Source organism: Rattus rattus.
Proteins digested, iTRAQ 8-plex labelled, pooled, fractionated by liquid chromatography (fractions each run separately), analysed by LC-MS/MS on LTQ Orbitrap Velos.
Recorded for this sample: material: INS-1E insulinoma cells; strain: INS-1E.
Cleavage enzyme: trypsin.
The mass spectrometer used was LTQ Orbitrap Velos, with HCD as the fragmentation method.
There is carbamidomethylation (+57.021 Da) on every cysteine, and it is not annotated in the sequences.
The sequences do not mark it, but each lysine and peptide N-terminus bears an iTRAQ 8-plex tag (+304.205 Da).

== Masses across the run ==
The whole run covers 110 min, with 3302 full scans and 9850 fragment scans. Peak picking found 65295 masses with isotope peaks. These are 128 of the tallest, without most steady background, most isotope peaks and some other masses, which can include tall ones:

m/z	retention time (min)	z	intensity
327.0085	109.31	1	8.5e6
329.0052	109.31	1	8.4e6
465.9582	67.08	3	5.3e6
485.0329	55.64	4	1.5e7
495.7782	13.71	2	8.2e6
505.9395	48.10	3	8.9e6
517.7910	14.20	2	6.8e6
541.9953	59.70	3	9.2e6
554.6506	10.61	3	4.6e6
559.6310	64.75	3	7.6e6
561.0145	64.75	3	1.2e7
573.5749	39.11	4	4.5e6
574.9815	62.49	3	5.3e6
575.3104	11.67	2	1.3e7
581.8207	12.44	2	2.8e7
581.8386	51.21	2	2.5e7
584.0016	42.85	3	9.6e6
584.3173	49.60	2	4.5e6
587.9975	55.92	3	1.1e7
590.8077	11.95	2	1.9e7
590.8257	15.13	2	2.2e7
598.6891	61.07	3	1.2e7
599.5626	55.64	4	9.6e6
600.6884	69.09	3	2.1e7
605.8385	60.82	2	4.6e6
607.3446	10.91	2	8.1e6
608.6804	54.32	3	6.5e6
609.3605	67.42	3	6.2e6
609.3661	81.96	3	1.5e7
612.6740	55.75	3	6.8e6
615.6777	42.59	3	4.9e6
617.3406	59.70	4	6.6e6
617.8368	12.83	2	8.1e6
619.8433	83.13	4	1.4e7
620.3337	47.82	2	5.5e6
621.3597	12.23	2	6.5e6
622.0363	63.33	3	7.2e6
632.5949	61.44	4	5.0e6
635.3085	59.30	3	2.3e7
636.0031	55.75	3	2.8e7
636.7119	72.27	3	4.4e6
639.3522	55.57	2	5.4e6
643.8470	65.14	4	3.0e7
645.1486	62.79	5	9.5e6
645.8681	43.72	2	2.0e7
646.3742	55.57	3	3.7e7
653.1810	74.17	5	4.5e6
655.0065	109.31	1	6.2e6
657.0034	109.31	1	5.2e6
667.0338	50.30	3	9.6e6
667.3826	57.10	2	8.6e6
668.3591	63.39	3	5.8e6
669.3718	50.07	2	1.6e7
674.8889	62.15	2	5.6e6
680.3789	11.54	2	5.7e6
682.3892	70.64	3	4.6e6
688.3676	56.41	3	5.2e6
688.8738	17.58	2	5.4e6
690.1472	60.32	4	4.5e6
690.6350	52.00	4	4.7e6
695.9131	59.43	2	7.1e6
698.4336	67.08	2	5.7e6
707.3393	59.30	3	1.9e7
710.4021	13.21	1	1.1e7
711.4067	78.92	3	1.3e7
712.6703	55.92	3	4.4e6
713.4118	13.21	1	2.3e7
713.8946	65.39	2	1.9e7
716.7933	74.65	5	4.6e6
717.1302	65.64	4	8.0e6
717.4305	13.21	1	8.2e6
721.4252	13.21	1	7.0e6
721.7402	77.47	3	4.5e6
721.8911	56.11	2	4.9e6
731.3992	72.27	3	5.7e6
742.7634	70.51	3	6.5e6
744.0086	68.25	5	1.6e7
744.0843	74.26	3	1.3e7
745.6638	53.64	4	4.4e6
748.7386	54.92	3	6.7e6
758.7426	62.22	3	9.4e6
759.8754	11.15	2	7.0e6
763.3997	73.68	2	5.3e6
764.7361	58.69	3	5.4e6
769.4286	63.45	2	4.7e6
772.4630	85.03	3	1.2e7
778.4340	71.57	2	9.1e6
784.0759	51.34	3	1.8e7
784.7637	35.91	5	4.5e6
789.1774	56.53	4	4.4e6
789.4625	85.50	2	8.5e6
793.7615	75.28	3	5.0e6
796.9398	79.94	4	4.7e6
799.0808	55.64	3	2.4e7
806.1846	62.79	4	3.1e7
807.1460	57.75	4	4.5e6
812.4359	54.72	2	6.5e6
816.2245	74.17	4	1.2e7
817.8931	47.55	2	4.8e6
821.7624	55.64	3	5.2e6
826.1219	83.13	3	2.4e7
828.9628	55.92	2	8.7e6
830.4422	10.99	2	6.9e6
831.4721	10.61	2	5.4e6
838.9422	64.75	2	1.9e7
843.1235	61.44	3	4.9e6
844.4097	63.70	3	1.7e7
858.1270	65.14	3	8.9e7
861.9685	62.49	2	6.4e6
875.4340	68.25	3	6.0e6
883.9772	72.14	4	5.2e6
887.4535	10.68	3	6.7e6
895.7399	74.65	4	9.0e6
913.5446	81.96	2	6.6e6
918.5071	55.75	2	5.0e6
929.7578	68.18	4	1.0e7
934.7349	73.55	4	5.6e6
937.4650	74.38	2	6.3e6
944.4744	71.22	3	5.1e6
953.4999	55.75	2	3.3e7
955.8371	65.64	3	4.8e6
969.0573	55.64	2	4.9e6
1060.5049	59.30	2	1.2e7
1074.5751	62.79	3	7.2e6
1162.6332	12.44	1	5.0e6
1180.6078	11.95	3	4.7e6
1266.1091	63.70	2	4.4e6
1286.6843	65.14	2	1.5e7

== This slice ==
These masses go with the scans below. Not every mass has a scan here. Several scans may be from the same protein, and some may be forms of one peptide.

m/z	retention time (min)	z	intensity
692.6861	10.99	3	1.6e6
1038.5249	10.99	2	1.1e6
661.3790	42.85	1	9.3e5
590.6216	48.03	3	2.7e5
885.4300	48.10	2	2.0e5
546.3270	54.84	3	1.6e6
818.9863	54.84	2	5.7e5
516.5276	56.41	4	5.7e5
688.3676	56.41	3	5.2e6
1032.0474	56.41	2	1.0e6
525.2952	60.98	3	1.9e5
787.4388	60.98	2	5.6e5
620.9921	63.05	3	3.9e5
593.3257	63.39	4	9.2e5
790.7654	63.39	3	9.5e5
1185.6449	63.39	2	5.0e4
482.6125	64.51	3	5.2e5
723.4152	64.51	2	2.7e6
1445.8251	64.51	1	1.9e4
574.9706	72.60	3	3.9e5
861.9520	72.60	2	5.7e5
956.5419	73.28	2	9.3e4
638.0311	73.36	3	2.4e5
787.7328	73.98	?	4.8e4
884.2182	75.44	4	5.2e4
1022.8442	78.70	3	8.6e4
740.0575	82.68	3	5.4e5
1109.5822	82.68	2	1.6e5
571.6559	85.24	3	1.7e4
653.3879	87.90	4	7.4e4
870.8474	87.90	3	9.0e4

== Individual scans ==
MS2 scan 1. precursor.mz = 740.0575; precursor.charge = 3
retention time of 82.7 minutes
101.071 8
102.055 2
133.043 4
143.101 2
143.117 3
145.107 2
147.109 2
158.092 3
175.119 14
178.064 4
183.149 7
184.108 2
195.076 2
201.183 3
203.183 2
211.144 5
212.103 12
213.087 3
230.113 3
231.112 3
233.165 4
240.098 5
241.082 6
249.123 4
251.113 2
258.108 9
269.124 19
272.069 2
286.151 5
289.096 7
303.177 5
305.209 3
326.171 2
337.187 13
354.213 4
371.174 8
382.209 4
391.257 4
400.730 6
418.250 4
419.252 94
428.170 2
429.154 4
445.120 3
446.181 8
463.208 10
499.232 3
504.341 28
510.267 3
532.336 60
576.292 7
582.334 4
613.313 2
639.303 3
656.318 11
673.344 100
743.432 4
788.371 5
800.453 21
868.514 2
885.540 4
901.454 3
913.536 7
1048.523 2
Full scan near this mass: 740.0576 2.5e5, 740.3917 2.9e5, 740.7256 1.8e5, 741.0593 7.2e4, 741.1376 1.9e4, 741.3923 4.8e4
Peak identities:
  175.12 y1 +R
  303.18 y2 +Q
  463.21 y3 +C
  576.29 y4 +L
  673.34 y5 +P
  788.37 y6 +D
  901.45 y7 +L
  1048.52 y8 +F
  419.25 b1 +N
  532.34 b2 +I
  743.43 b4 +PN
  800.45 b5 +G
  913.54 b6 +L
  158.09 y1-NH3
  286.15 y2-NH3
  446.18 y3-NH3
  656.32 y5-NH3
  391.26 a1
  504.34 a2
  885.54 a6
  183.15 internal-IP-CO
  184.11 internal-PN-CO
  211.14 internal-IP
  212.10 internal-PN
  213.09 internal-DP
  230.11 internal-QE-CO
  240.10 internal-QE-H2O
  258.11 internal-QE
  269.12 internal-PNG
  289.10 internal-CQ
  326.17 internal-LDP
  371.17 internal-PLC
  382.21 internal-IPNG
  499.23 internal-PLCQ
  510.27 internal-PNGLQ
  639.30 internal-PNGLQE
  101.07 immonium Q
  102.06 immonium E
  133.04 immonium C(cam)
  305.21 whole tag
Best match: NIPNGLQEFLDPLCQR
Estimated confidence: 0.99
From: Afadin (Afdn, O35889, Rattus norvegicus)

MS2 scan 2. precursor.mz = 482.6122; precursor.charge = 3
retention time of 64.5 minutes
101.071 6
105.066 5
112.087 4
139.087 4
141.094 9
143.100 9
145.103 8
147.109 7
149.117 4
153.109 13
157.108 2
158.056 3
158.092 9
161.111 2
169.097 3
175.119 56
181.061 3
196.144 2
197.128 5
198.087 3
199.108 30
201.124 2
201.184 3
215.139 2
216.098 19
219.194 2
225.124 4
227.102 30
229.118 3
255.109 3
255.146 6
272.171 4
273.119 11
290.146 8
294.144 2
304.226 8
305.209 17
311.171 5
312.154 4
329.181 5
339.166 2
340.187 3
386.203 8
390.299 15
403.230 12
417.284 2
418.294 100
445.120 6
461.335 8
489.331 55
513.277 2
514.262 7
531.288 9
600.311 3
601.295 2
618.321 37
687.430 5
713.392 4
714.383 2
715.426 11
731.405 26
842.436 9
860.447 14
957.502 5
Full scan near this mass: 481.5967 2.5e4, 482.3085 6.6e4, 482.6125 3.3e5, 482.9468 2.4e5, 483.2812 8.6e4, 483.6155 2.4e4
Peak identities:
  175.12 y1 +R
  290.15 y2 +D
  403.23 y3 +L
  531.29 y4 +Q
  618.32 y5 +S
  731.41 y6 +L
  860.45 y7 +E
  957.50 y8 +P
  418.29 b1 +L
  489.33 b2 +A
  715.43 b4 +PE
  157.11 y1-H2O
  158.09 y1-NH3
  273.12 y2-NH3
  386.20 y3-NH3
  513.28 y4-H2O
  514.26 y4-NH3
  600.31 y5-H2O
  601.30 y5-NH3
  713.39 y6-H2O
  714.38 y6-NH3
  842.44 y7-H2O
  390.30 a1
  461.34 a2
  687.43 a4
  169.10 internal-AP
  198.09 internal-SQ-H2O
  199.11 internal-PE-CO
  201.12 internal-LS
  216.10 internal-SQ
  227.10 internal-PE
  229.12 internal-LD
  311.17 internal-LSQ-H2O
  329.18 internal-LSQ
  340.19 internal-PEL
  101.07 immonium Q
  112.09 immonium R-NH3
  305.21 whole tag
Best match: LAPELSQLDR
Estimated confidence: 0.99
From: Activating signal cointegrator 1 complex subunit 2 (Ascc2, A0A8I6ANY1, Rattus norvegicus)

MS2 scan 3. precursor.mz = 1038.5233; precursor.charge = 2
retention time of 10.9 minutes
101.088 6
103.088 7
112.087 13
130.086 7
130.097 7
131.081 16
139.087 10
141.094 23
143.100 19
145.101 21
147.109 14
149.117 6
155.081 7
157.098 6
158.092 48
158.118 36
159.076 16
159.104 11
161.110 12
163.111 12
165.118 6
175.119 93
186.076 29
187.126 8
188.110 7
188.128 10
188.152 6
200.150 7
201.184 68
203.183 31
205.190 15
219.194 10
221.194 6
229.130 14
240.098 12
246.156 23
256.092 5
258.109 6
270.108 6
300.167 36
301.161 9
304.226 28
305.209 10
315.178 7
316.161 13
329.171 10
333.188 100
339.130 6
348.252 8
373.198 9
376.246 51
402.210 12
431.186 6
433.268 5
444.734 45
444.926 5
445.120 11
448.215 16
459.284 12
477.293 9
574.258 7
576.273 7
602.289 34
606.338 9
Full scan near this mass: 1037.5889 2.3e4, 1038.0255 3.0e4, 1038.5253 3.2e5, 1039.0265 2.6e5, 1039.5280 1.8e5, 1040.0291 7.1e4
Peak identities:
  175.12 y1 +R
  246.16 y2 +A
  333.19 y3 +S
  448.22 y4 +D
  376.25 b1 +A
  477.29 b2 +T
  606.34 b3 +E
  158.09 y1-NH3
  229.13 y2-NH3
  315.18 y3-H2O
  316.16 y3-NH3
  431.19 y4-NH3
  602.29 y6-CH4SO
  459.28 b2-H2O
  348.25 a1
  112.09 immonium R-NH3
  305.21 whole tag
Best match: ATEQEKDAM[Oxidation]DSAR
Estimated confidence: 0.99
From: Ecm29 proteasome adaptor and scaffold (Ecpas, A0A8I6A123, Rattus norvegicus)

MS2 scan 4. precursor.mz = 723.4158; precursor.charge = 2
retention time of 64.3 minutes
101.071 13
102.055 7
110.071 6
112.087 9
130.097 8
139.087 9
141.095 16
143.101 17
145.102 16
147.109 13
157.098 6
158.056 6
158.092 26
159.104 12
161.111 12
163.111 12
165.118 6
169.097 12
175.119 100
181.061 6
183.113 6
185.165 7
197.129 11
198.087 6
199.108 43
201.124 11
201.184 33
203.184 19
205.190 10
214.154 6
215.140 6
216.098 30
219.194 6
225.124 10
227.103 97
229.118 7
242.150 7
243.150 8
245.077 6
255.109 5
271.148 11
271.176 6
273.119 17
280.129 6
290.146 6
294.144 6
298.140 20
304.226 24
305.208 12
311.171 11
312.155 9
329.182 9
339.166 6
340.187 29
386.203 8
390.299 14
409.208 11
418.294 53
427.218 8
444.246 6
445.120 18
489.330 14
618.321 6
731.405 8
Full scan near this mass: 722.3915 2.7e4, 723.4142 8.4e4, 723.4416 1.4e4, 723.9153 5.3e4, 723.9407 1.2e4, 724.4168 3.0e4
The same neutral mass as scan 2, in a different charge state and at about the same time. The peaks in common include scan 2's b1, b2, y1, y2, y5 and y6.
Peak identities:
  175.12 y1 +R
  290.15 y2 +D
  618.32 y5 +SQL
  731.41 y6 +L
  418.29 b1 +L
  489.33 b2 +A
  158.09 y1-NH3
  273.12 y2-NH3
  386.20 y3-NH3
  390.30 a1
  280.13 internal-APE-H2O
  298.14 internal-APE
  311.17 internal-LSQ-H2O
  329.18 internal-LSQ
  340.19 internal-PEL
  427.22 internal-PELS
  101.07 immonium Q
  102.06 immonium E
  112.09 immonium R-NH3
  305.21 whole tag
Best match: LAPELSQLDR
Estimated confidence: 0.99
From: Activating signal cointegrator 1 complex subunit 2 (Ascc2, A0A8I6ANY1, Rattus norvegicus)

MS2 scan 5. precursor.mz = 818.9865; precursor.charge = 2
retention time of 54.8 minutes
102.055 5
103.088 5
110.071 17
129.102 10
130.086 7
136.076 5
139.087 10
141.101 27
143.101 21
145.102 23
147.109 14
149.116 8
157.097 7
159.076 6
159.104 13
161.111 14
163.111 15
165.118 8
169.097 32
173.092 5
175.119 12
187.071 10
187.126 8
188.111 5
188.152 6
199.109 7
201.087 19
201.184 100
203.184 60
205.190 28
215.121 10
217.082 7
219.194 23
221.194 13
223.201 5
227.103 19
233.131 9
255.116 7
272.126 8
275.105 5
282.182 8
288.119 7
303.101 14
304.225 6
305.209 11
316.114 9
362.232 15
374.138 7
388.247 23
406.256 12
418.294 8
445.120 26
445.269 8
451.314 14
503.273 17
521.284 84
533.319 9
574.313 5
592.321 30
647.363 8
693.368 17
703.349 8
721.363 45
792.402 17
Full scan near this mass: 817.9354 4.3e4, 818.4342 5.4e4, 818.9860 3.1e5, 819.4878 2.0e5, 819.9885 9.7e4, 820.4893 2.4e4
Peak identities:
  451.31 y1 +K
  406.26 b1 +T
  521.28 b2 +D
  592.32 b3 +A
  721.36 b4 +E
  792.40 b5 +A
  503.27 b2-H2O
  574.31 b3-H2O
  703.35 b4-H2O
  693.37 a4
  272.13 internal-AEA
  282.18 internal-ALP
  316.11 internal-DAE
  102.06 immonium E
  305.21 whole tag
Best match: TDAEALPALK
Estimated confidence: 0.99
From: Bifunctional 3'-phosphoadenosine 5'-phosphosulfate synthase 1 (Papss1, A0A0G2K0L0, Rattus norvegicus)

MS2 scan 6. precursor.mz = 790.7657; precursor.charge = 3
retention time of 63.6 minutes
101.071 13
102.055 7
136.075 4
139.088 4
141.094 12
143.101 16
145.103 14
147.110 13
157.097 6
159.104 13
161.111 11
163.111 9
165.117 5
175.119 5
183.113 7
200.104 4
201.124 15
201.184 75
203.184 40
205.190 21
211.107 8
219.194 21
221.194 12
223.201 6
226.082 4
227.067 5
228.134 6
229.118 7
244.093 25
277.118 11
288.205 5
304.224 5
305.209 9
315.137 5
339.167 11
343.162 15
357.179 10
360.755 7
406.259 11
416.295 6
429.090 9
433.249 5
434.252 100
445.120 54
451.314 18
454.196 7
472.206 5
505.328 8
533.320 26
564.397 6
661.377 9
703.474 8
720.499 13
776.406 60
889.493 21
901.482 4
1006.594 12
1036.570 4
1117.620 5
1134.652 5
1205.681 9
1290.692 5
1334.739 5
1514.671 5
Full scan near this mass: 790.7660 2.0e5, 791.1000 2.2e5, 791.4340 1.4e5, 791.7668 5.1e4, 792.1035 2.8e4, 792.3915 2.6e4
Peak identities:
  451.31 y1 +K
  564.40 y2 +L
  720.50 y3 +R
  360.76 y3(2+)
  1006.59 y6 +GND
  1134.65 y7 +Q
  1205.68 y8 +A
  1334.74 y9 +E
  434.25 b1 +E
  533.32 b2 +V
  661.38 b3 +Q
  776.41 b4 +D
  889.49 b5 +L
  1036.57 b6 +F
  703.47 y3-NH3
  1117.62 y7-NH3
  406.26 a1
  505.33 a2
  343.16 internal-VQD
  357.18 internal-QDL
  101.07 immonium Q
  102.06 immonium E
  305.21 whole tag
Best match: EVQDLFEAQGNDRLK
Estimated confidence: 0.99
From: Protein unc-45 homolog A (Unc45a, Q32PZ3, Rattus norvegicus)

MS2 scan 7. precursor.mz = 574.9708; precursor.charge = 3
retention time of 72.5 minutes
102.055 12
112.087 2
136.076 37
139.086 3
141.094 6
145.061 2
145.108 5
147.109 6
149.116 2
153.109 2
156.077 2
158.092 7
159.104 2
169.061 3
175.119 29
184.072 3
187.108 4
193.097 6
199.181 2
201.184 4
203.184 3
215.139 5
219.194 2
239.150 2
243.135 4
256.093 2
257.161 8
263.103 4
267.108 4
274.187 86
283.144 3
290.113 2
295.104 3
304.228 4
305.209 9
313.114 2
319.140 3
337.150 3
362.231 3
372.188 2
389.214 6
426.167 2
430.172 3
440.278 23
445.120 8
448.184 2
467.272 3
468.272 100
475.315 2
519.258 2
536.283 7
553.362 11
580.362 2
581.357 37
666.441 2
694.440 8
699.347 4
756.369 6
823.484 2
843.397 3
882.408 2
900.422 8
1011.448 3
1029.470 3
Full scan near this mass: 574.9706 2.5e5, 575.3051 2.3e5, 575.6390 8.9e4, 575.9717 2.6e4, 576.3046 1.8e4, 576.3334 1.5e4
Peak identities:
  175.12 y1 +R
  274.19 y2 +V
  389.21 y3 +D
  536.28 y4 +F
  699.35 y5 +Y
  756.37 y6 +G
  843.40 y7 +S
  900.42 y8 +G
  1029.47 y9 +E
  468.27 b1 +Y
  581.36 b2 +I
  694.44 b3 +L
  823.48 b4 +E
  158.09 y1-NH3
  257.16 y2-NH3
  372.19 y3-NH3
  519.26 y4-NH3
  882.41 y8-H2O
  1011.45 y9-H2O
  440.28 a1
  553.36 a2
  666.44 a3
  145.06 internal-GS
  215.14 internal-LE-CO
  243.14 internal-LE
  263.10 internal-FD
  426.17 internal-YFD
  102.06 immonium E
  112.09 immonium R-NH3
  136.08 immonium Y
  305.21 whole tag
Best match: YILEGSGYFDVR
Estimated confidence: 0.99
From: Acireductone dioxygenase (Adi1, Q562C9, Rattus norvegicus)

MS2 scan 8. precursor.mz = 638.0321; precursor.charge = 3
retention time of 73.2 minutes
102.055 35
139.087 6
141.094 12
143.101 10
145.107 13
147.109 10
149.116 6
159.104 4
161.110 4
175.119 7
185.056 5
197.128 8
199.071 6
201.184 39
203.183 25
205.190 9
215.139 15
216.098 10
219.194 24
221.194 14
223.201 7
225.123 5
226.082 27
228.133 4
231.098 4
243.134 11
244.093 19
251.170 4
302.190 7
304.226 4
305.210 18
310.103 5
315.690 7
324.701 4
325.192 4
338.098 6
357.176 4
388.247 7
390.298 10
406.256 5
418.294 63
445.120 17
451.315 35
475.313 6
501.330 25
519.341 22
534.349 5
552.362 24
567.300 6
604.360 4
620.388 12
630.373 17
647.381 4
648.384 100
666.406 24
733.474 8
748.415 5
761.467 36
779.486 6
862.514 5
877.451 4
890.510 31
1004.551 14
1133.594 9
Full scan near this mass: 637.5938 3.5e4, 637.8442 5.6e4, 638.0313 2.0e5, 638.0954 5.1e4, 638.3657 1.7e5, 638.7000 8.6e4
Peak identities:
  451.32 y1 +K
  552.36 y2 +T
  666.41 y3 +N
  779.49 y4 +L
  418.29 b1 +L
  519.34 b2 +T
  648.38 b3 +E
  761.47 b4 +L
  890.51 b5 +E
  1004.55 b6 +N
  1133.59 b7 +E
  534.35 y2-H2O
  324.70 y3-H2O(2+)
  325.19 y3-NH3(2+)
  567.30 y7-H2O(2+)
  501.33 b2-H2O
  630.37 b3-H2O
  390.30 a1
  620.39 a3
  733.47 a4
  862.51 a5
  215.14 internal-EL-CO
  216.10 internal-NT
  225.12 internal-EL-H2O
  226.08 internal-EN-H2O
  228.13 internal-LN
  231.10 internal-TE
  243.13 internal-EL
  244.09 internal-EN
  357.18 internal-LEN
  102.06 immonium E
  305.21 whole tag
Best match: LTELENELNTK
Estimated confidence: 0.99
From: Afadin (Afdn, O35889, Rattus norvegicus)

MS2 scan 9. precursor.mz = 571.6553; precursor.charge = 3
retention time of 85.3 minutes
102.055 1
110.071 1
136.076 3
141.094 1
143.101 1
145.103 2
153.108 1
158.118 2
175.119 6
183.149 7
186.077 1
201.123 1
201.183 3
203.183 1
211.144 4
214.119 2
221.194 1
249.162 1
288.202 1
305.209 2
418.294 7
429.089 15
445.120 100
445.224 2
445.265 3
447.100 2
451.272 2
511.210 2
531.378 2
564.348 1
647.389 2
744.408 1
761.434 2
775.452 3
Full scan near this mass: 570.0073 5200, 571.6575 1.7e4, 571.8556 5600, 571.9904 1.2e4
Peak identities:
  175.12 y1 +R
  288.20 y2 +I
  451.27 y3 +Y
  564.35 y4 +L
  418.29 b1 +I
  531.38 b2 +L
  775.45 b4 +ED
  647.39 y5-CH4SO
  761.43 y6-CH4SO
  102.06 immonium E
  136.08 immonium Y
  305.21 whole tag
Best match: ILEDLNM[Oxidation]LYIR
Estimated confidence: 0.90
From: Rhotekin (Rtkn, Q6V7V2, Rattus norvegicus)

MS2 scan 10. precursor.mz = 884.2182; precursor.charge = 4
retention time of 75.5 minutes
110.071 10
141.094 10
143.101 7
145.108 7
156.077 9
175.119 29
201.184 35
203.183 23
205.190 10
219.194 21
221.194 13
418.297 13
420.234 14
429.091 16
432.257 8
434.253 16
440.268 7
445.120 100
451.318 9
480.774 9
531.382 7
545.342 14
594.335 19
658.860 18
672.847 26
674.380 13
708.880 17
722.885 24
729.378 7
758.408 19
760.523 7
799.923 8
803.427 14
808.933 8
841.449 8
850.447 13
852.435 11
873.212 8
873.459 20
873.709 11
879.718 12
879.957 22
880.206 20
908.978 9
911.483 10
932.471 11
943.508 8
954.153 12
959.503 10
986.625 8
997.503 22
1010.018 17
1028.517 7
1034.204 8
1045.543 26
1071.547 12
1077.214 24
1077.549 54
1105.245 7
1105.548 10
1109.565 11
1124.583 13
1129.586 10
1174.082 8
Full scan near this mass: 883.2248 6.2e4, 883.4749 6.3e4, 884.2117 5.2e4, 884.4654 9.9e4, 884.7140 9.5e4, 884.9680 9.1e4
Peak identities:
  175.12 y1 +R
  432.26 y4 +ASV
  545.34 y5 +L
  674.38 y6 +E
  803.43 y7 +E
  932.47 y8 +E
  1045.54 y9 +L
  708.88 y12(2+) +RNT
  852.44 y15(2+) +GTE
  908.98 y16(2+) +L
  959.50 y17(2+) +T
  1010.02 y18(2+) +T
  1109.57 y20(2+) +QA
  1174.08 y21(2+) +E
  1034.20 y27(3+)
  434.25 b1 +E
  480.77 b5(2+)
  594.34 b7(2+) +VQ
  658.86 b8(2+) +E
  722.89 b9(2+) +Q
  758.41 b10(2+) +A
  808.93 b11(2+) +T
  954.15 b22(3+)
  1028.52 y9-NH3
  1129.59 y10-NH3
  943.51 b5-NH3
  799.92 b11-H2O(2+)
  850.45 b12-H2O(2+)
  879.72 precursor-H2O(4+)
  879.96 precursor-NH3(4+)
  880.21 precursor-NH3(4+) M+1
Best match: EQLREVQEQATTLGTERNTLEEELASVR
Estimated confidence: 0.90
From: Kinesin-like protein KIFC1 (Kifc1, Q5XI63, Rattus norvegicus)

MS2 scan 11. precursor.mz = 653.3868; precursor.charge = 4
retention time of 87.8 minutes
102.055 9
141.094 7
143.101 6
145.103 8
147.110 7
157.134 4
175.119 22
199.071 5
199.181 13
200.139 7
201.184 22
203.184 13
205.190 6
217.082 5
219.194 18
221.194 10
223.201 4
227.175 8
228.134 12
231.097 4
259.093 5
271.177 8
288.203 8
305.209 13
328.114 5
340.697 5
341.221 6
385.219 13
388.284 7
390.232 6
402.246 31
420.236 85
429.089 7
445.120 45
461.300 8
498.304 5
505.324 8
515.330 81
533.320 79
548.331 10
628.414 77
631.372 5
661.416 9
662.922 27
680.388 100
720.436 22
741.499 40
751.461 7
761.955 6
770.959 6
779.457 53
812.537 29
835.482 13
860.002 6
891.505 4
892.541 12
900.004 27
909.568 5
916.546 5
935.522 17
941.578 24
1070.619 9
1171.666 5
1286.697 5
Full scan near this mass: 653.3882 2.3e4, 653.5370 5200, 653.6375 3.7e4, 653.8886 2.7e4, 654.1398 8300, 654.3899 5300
Peak identities:
  175.12 y1 +R
  288.20 y2 +L
  402.25 y3 +N
  515.33 y4 +I
  628.41 y5 +L
  741.50 y6 +L
  812.54 y7 +A
  941.58 y8 +E
  1070.62 y9 +E
  1171.67 y10 +T
  1286.70 y11 +D
  860.00 y12(2+) +K
  916.55 y13(2+) +L
  420.24 b1 +D
  533.32 b2 +I
  680.39 b3 +F
  779.46 b4 +V
  892.54 b5 +L
  662.92 b6(2+) +K
  720.44 b7(2+) +D
  770.96 b8(2+) +T
  835.48 b9(2+) +E
  900.00 b10(2+) +E
  935.52 b11(2+) +A
  271.18 y2-NH3
  385.22 y3-NH3
  498.30 y4-NH3
  761.96 b8-H2O(2+)
  891.51 b10-NH3(2+)
  505.32 a2
  751.46 a4
  199.07 internal-DT-H2O
  199.18 internal-LL-CO
  200.14 internal-IN-CO
  217.08 internal-DT
  227.18 internal-LL
  228.13 internal-IN
  231.10 internal-TE
  259.09 internal-EE
  341.22 internal-LIN
  548.33 internal-KD
  661.42 internal-LKD
  102.06 immonium E
  305.21 whole tag
Best match: DIFVLKDTEEALLINLR
Estimated confidence: 0.99
From: RPTOR independent companion of MTOR, complex 2 (Rictor, A0A8I5ZNG4, Rattus norvegicus)

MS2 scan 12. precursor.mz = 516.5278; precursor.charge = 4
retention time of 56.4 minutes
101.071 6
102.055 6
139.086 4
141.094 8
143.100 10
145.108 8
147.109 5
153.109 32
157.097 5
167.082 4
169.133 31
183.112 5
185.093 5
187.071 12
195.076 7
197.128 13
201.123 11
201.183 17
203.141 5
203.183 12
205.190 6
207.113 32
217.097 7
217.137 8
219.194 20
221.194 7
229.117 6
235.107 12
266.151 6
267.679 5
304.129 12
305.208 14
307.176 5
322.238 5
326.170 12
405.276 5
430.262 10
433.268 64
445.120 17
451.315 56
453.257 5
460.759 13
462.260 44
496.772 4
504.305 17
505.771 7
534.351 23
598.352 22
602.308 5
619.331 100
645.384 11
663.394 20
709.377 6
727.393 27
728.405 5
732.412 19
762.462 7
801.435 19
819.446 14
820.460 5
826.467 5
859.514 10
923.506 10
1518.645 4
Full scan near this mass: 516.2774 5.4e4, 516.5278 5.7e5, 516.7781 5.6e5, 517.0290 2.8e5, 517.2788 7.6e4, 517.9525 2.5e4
Peak identities:
  451.32 y1 +K
  598.35 y2 +M[Oxidation]
  727.39 y3 +E
  826.47 y4 +V
  923.51 y5 +P
  462.26 y5(2+)
  505.77 y6(2+) +S
  433.27 b1 +Q
  504.31 b2 +A
  619.33 b3 +D
  732.41 b4 +L
  819.45 b5 +S
  534.35 y2-CH4SO
  663.39 y3-CH4SO
  709.38 y3-H2O
  762.46 y4-CH4SO
  859.51 y5-CH4SO
  430.26 y5-CH4SO(2+)
  453.26 y5-H2O(2+)
  496.77 y6-H2O(2+)
  602.31 b3-NH3
  801.44 b5-H2O
  405.28 a1
  157.10 internal-SP-CO
  167.08 internal-SP-H2O
  169.13 internal-PV-CO
  183.11 internal-LS-H2O
  185.09 internal-SP
  187.07 internal-AD
  197.13 internal-PV
  201.12 internal-LS
  207.11 internal-SF-CO
  217.10 internal-SF-H2O
  229.12 internal-DL
  235.11 internal-SF
  326.17 internal-PVE
  101.07 immonium Q
  102.06 immonium E
  305.21 whole tag
  728.41 y3 M+1
  820.46 b5 M+1
Best match: QADLSFSSPVEM[Oxidation]K
Estimated confidence: 0.99
From: Heterogeneous nuclear ribonucleoprotein C (Hnrnpc, G3V9R8, Rattus norvegicus)

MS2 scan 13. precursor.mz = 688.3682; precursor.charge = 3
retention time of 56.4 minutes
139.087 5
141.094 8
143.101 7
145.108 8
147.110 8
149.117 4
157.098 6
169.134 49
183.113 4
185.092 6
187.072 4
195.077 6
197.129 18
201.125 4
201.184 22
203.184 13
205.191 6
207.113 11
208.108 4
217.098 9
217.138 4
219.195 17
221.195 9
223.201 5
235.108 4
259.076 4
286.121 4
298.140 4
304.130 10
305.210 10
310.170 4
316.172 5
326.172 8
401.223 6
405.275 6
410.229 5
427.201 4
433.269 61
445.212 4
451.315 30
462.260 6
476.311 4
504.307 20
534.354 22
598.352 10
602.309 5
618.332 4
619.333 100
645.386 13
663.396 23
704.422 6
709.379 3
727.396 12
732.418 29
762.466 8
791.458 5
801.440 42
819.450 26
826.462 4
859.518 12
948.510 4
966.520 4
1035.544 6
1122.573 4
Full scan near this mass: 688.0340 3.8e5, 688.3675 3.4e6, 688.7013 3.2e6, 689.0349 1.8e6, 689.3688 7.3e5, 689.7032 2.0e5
The same neutral mass as scan 12, in a different charge state and at about the same time. Shared peaks include scan 12's b3, b4, b5, y1, y2, y3, y4 and y5(2+).
Peak identities:
  451.32 y1 +K
  598.35 y2 +M[Oxidation]
  727.40 y3 +E
  826.46 y4 +V
  462.26 y5(2+) +P
  433.27 b1 +Q
  504.31 b2 +A
  619.33 b3 +D
  732.42 b4 +L
  819.45 b5 +S
  966.52 b6 +F
  534.35 y2-CH4SO
  663.40 y3-CH4SO
  709.38 y3-H2O
  762.47 y4-CH4SO
  859.52 y5-CH4SO
  602.31 b3-NH3
  801.44 b5-H2O
  948.51 b6-H2O
  1035.54 b7-H2O
  1122.57 b8-H2O
  405.28 a1
  476.31 a2
  704.42 a4
  791.46 a5
  157.10 internal-SP-CO
  169.13 internal-PV-CO
  183.11 internal-LS-H2O
  185.09 internal-SP
  187.07 internal-AD
  197.13 internal-PV
  201.13 internal-LS
  207.11 internal-SF-CO
  217.10 internal-SF-H2O
  235.11 internal-SF
  326.17 internal-PVE
  305.21 whole tag
Best match: QADLSFSSPVEM[Oxidation]K
Estimated confidence: 0.99
From: Heterogeneous nuclear ribonucleoprotein C (Hnrnpc, G3V9R8, Rattus norvegicus)

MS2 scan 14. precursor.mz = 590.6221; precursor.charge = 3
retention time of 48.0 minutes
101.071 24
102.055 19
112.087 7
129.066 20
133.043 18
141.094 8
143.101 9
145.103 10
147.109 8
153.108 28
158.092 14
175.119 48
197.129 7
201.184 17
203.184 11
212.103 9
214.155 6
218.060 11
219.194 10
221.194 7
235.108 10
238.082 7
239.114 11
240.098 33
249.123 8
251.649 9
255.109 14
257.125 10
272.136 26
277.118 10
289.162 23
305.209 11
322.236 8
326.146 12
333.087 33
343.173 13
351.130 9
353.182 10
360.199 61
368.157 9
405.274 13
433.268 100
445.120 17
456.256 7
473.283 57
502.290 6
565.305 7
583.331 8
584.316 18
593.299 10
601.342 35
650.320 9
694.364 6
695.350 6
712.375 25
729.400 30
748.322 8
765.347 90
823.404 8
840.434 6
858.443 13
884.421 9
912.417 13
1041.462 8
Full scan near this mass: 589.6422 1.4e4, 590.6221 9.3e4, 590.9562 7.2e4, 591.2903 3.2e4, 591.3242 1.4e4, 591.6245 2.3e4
Peak identities:
  175.12 y1 +R
  289.16 y2 +N
  360.20 y3 +A
  473.28 y4 +L
  601.34 y5 +Q
  729.40 y6 +Q
  858.44 y7 +E
  433.27 b1 +Q
  593.30 b2 +C
  650.32 b3 +G
  765.35 b4 +D
  912.42 b5 +F
  1041.46 b6 +E
  158.09 y1-NH3
  272.14 y2-NH3
  343.17 y3-NH3
  456.26 y4-NH3
  584.32 y5-NH3
  712.38 y6-NH3
  840.43 y7-H2O
  748.32 b4-NH3
  405.27 a1
  565.31 a2
  884.42 a5
  218.06 internal-CG
  249.12 internal-FE-CO
  257.13 internal-QQ
  277.12 internal-FE
  333.09 internal-CGD
  101.07 immonium Q
  102.06 immonium E
  112.09 immonium R-NH3
  133.04 immonium C(cam)
  305.21 whole tag
Best match: QCGDFEQQLANR
Estimated confidence: 0.99
From: Conserved oligomeric Golgi complex subunit 7 (Cog7, Q3T1G7, Rattus norvegicus)

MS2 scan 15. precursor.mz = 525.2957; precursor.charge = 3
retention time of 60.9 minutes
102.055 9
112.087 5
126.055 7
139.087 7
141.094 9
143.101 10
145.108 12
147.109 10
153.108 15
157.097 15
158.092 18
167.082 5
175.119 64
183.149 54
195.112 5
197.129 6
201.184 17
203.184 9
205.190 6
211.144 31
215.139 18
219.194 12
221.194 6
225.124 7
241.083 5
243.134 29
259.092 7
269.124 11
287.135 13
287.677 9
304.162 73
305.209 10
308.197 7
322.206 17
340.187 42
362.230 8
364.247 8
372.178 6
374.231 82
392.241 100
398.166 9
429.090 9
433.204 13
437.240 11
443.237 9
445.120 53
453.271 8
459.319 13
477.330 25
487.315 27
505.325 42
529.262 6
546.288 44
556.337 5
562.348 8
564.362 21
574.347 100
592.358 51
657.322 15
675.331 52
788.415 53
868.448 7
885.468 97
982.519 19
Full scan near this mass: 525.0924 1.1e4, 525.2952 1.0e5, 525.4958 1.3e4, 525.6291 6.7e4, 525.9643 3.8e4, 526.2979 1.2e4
Peak identities:
  175.12 y1 +R
  304.16 y2 +E
  433.20 y3 +E
  546.29 y4 +L
  675.33 y5 +E
  788.42 y6 +L
  885.47 y7 +P
  443.24 y7(2+)
  982.52 y8 +P
  392.24 b1 +S
  505.33 b2 +L
  592.36 b3 +S
  158.09 y1-NH3
  287.14 y2-NH3
  529.26 y4-NH3
  657.32 y5-H2O
  868.45 y7-NH3
  487.32 b2-H2O
  574.35 b3-H2O
  364.25 a1
  477.33 a2
  564.36 a3
  183.15 internal-PL-CO
  195.11 internal-PP
  211.14 internal-PL
  215.14 internal-LE-CO
  225.12 internal-LE-H2O
  241.08 internal-EE-H2O
  243.13 internal-LE
  259.09 internal-EE
  308.20 internal-PPL
  340.19 internal-PLE
  372.18 internal-ELE
  437.24 internal-PPLE
  453.27 internal-PLEL
  102.06 immonium E
  112.09 immonium R-NH3
  305.21 whole tag
Best match: SLSPPLELEER
Estimated confidence: 0.99
From: Tuberin (Tsc2, P49816, Rattus norvegicus)

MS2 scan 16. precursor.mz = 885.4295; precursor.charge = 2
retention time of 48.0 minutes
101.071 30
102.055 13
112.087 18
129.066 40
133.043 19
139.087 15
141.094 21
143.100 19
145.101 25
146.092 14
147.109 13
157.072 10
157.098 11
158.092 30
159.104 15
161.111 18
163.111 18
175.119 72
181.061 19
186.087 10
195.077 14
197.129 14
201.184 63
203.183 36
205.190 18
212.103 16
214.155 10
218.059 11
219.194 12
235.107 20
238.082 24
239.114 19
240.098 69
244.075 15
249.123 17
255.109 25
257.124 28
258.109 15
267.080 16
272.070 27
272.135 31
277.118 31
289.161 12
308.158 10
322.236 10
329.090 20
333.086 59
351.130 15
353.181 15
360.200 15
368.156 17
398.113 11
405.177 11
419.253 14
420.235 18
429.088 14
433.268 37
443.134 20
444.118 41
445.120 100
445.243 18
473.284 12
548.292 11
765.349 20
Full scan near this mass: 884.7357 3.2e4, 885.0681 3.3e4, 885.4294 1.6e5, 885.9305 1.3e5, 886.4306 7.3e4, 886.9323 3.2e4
Same neutral mass as scan 14, in a different charge state and at about the same time. The peaks in common include scan 14's b1, b4, y1, y2, y3 and y4.
Peak identities:
  175.12 y1 +R
  289.16 y2 +N
  360.20 y3 +A
  473.28 y4 +L
  433.27 b1 +Q
  765.35 b4 +CGD
  158.09 y1-NH3
  272.14 y2-NH3
  101.07 immonium Q
  102.06 immonium E
  112.09 immonium R-NH3
  133.04 immonium C(cam)
Best match: QCGDFEQQLANR
Estimated confidence: 0.99
From: Conserved oligomeric Golgi complex subunit 7 (Cog7, Q3T1G7, Rattus norvegicus)

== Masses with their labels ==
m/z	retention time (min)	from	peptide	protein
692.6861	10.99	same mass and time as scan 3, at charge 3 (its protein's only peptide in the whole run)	ATEQEKDAM[Oxidation]DSAR	Ecpas (rests on one peptide)
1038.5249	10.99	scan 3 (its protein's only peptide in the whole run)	ATEQEKDAM[Oxidation]DSAR	Ecpas (rests on one peptide)
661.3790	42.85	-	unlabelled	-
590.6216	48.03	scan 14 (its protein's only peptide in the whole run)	QCGDFEQQLANR	Cog7 (rests on one peptide)
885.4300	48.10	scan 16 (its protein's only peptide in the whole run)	QCGDFEQQLANR	Cog7 (rests on one peptide)
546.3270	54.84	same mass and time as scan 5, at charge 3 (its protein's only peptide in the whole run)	TDAEALPALK	Papss1 (rests on one peptide)
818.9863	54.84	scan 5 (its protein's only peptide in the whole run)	TDAEALPALK	Papss1 (rests on one peptide)
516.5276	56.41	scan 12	QADLSFSSPVEM[Oxidation]K	Hnrnpc
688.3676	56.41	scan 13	QADLSFSSPVEM[Oxidation]K	Hnrnpc
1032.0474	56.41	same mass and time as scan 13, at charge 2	QADLSFSSPVEM[Oxidation]K	Hnrnpc
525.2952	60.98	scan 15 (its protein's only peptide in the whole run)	SLSPPLELEER	Tsc2 (rests on one peptide)
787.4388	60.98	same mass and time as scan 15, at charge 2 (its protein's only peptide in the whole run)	SLSPPLELEER	Tsc2 (rests on one peptide)
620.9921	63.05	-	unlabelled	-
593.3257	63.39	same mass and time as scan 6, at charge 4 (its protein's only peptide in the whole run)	EVQDLFEAQGNDRLK	Unc45a (rests on one peptide)
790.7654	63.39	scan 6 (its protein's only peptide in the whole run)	EVQDLFEAQGNDRLK	Unc45a (rests on one peptide)
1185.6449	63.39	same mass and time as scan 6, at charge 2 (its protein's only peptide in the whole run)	EVQDLFEAQGNDRLK	Unc45a (rests on one peptide)
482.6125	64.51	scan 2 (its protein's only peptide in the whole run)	LAPELSQLDR	Ascc2 (rests on one peptide)
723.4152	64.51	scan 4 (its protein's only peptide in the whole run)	LAPELSQLDR	Ascc2 (rests on one peptide)
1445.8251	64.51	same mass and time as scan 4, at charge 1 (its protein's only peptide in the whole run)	LAPELSQLDR	Ascc2 (rests on one peptide)
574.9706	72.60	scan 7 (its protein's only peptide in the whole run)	YILEGSGYFDVR	Adi1 (rests on one peptide)
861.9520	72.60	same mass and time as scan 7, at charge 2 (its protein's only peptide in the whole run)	YILEGSGYFDVR	Adi1 (rests on one peptide)
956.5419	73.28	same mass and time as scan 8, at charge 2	LTELENELNTK	Afdn
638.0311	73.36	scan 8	LTELENELNTK	Afdn
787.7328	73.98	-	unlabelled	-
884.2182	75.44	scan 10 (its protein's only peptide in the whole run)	EQLREVQEQATTLGTERNTLEEELASVR	Kifc1 (rests on one peptide)
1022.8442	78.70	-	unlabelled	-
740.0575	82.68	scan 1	NIPNGLQEFLDPLCQR	Afdn
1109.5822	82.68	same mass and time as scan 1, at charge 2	NIPNGLQEFLDPLCQR	Afdn
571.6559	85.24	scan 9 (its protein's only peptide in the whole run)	ILEDLNM[Oxidation]LYIR	Rtkn (rests on one peptide)
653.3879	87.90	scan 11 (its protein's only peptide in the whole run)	DIFVLKDTEEALLINLR	Rictor (rests on one peptide)
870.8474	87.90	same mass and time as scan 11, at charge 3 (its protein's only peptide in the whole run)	DIFVLKDTEEALLINLR	Rictor (rests on one peptide)

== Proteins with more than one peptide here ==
- Scans 1 and 8: 2 peptides of Afadin (Afdn, O35889, Rattus norvegicus). These scans cover residues 954-969 and 1819-1829 of its 1829 residues.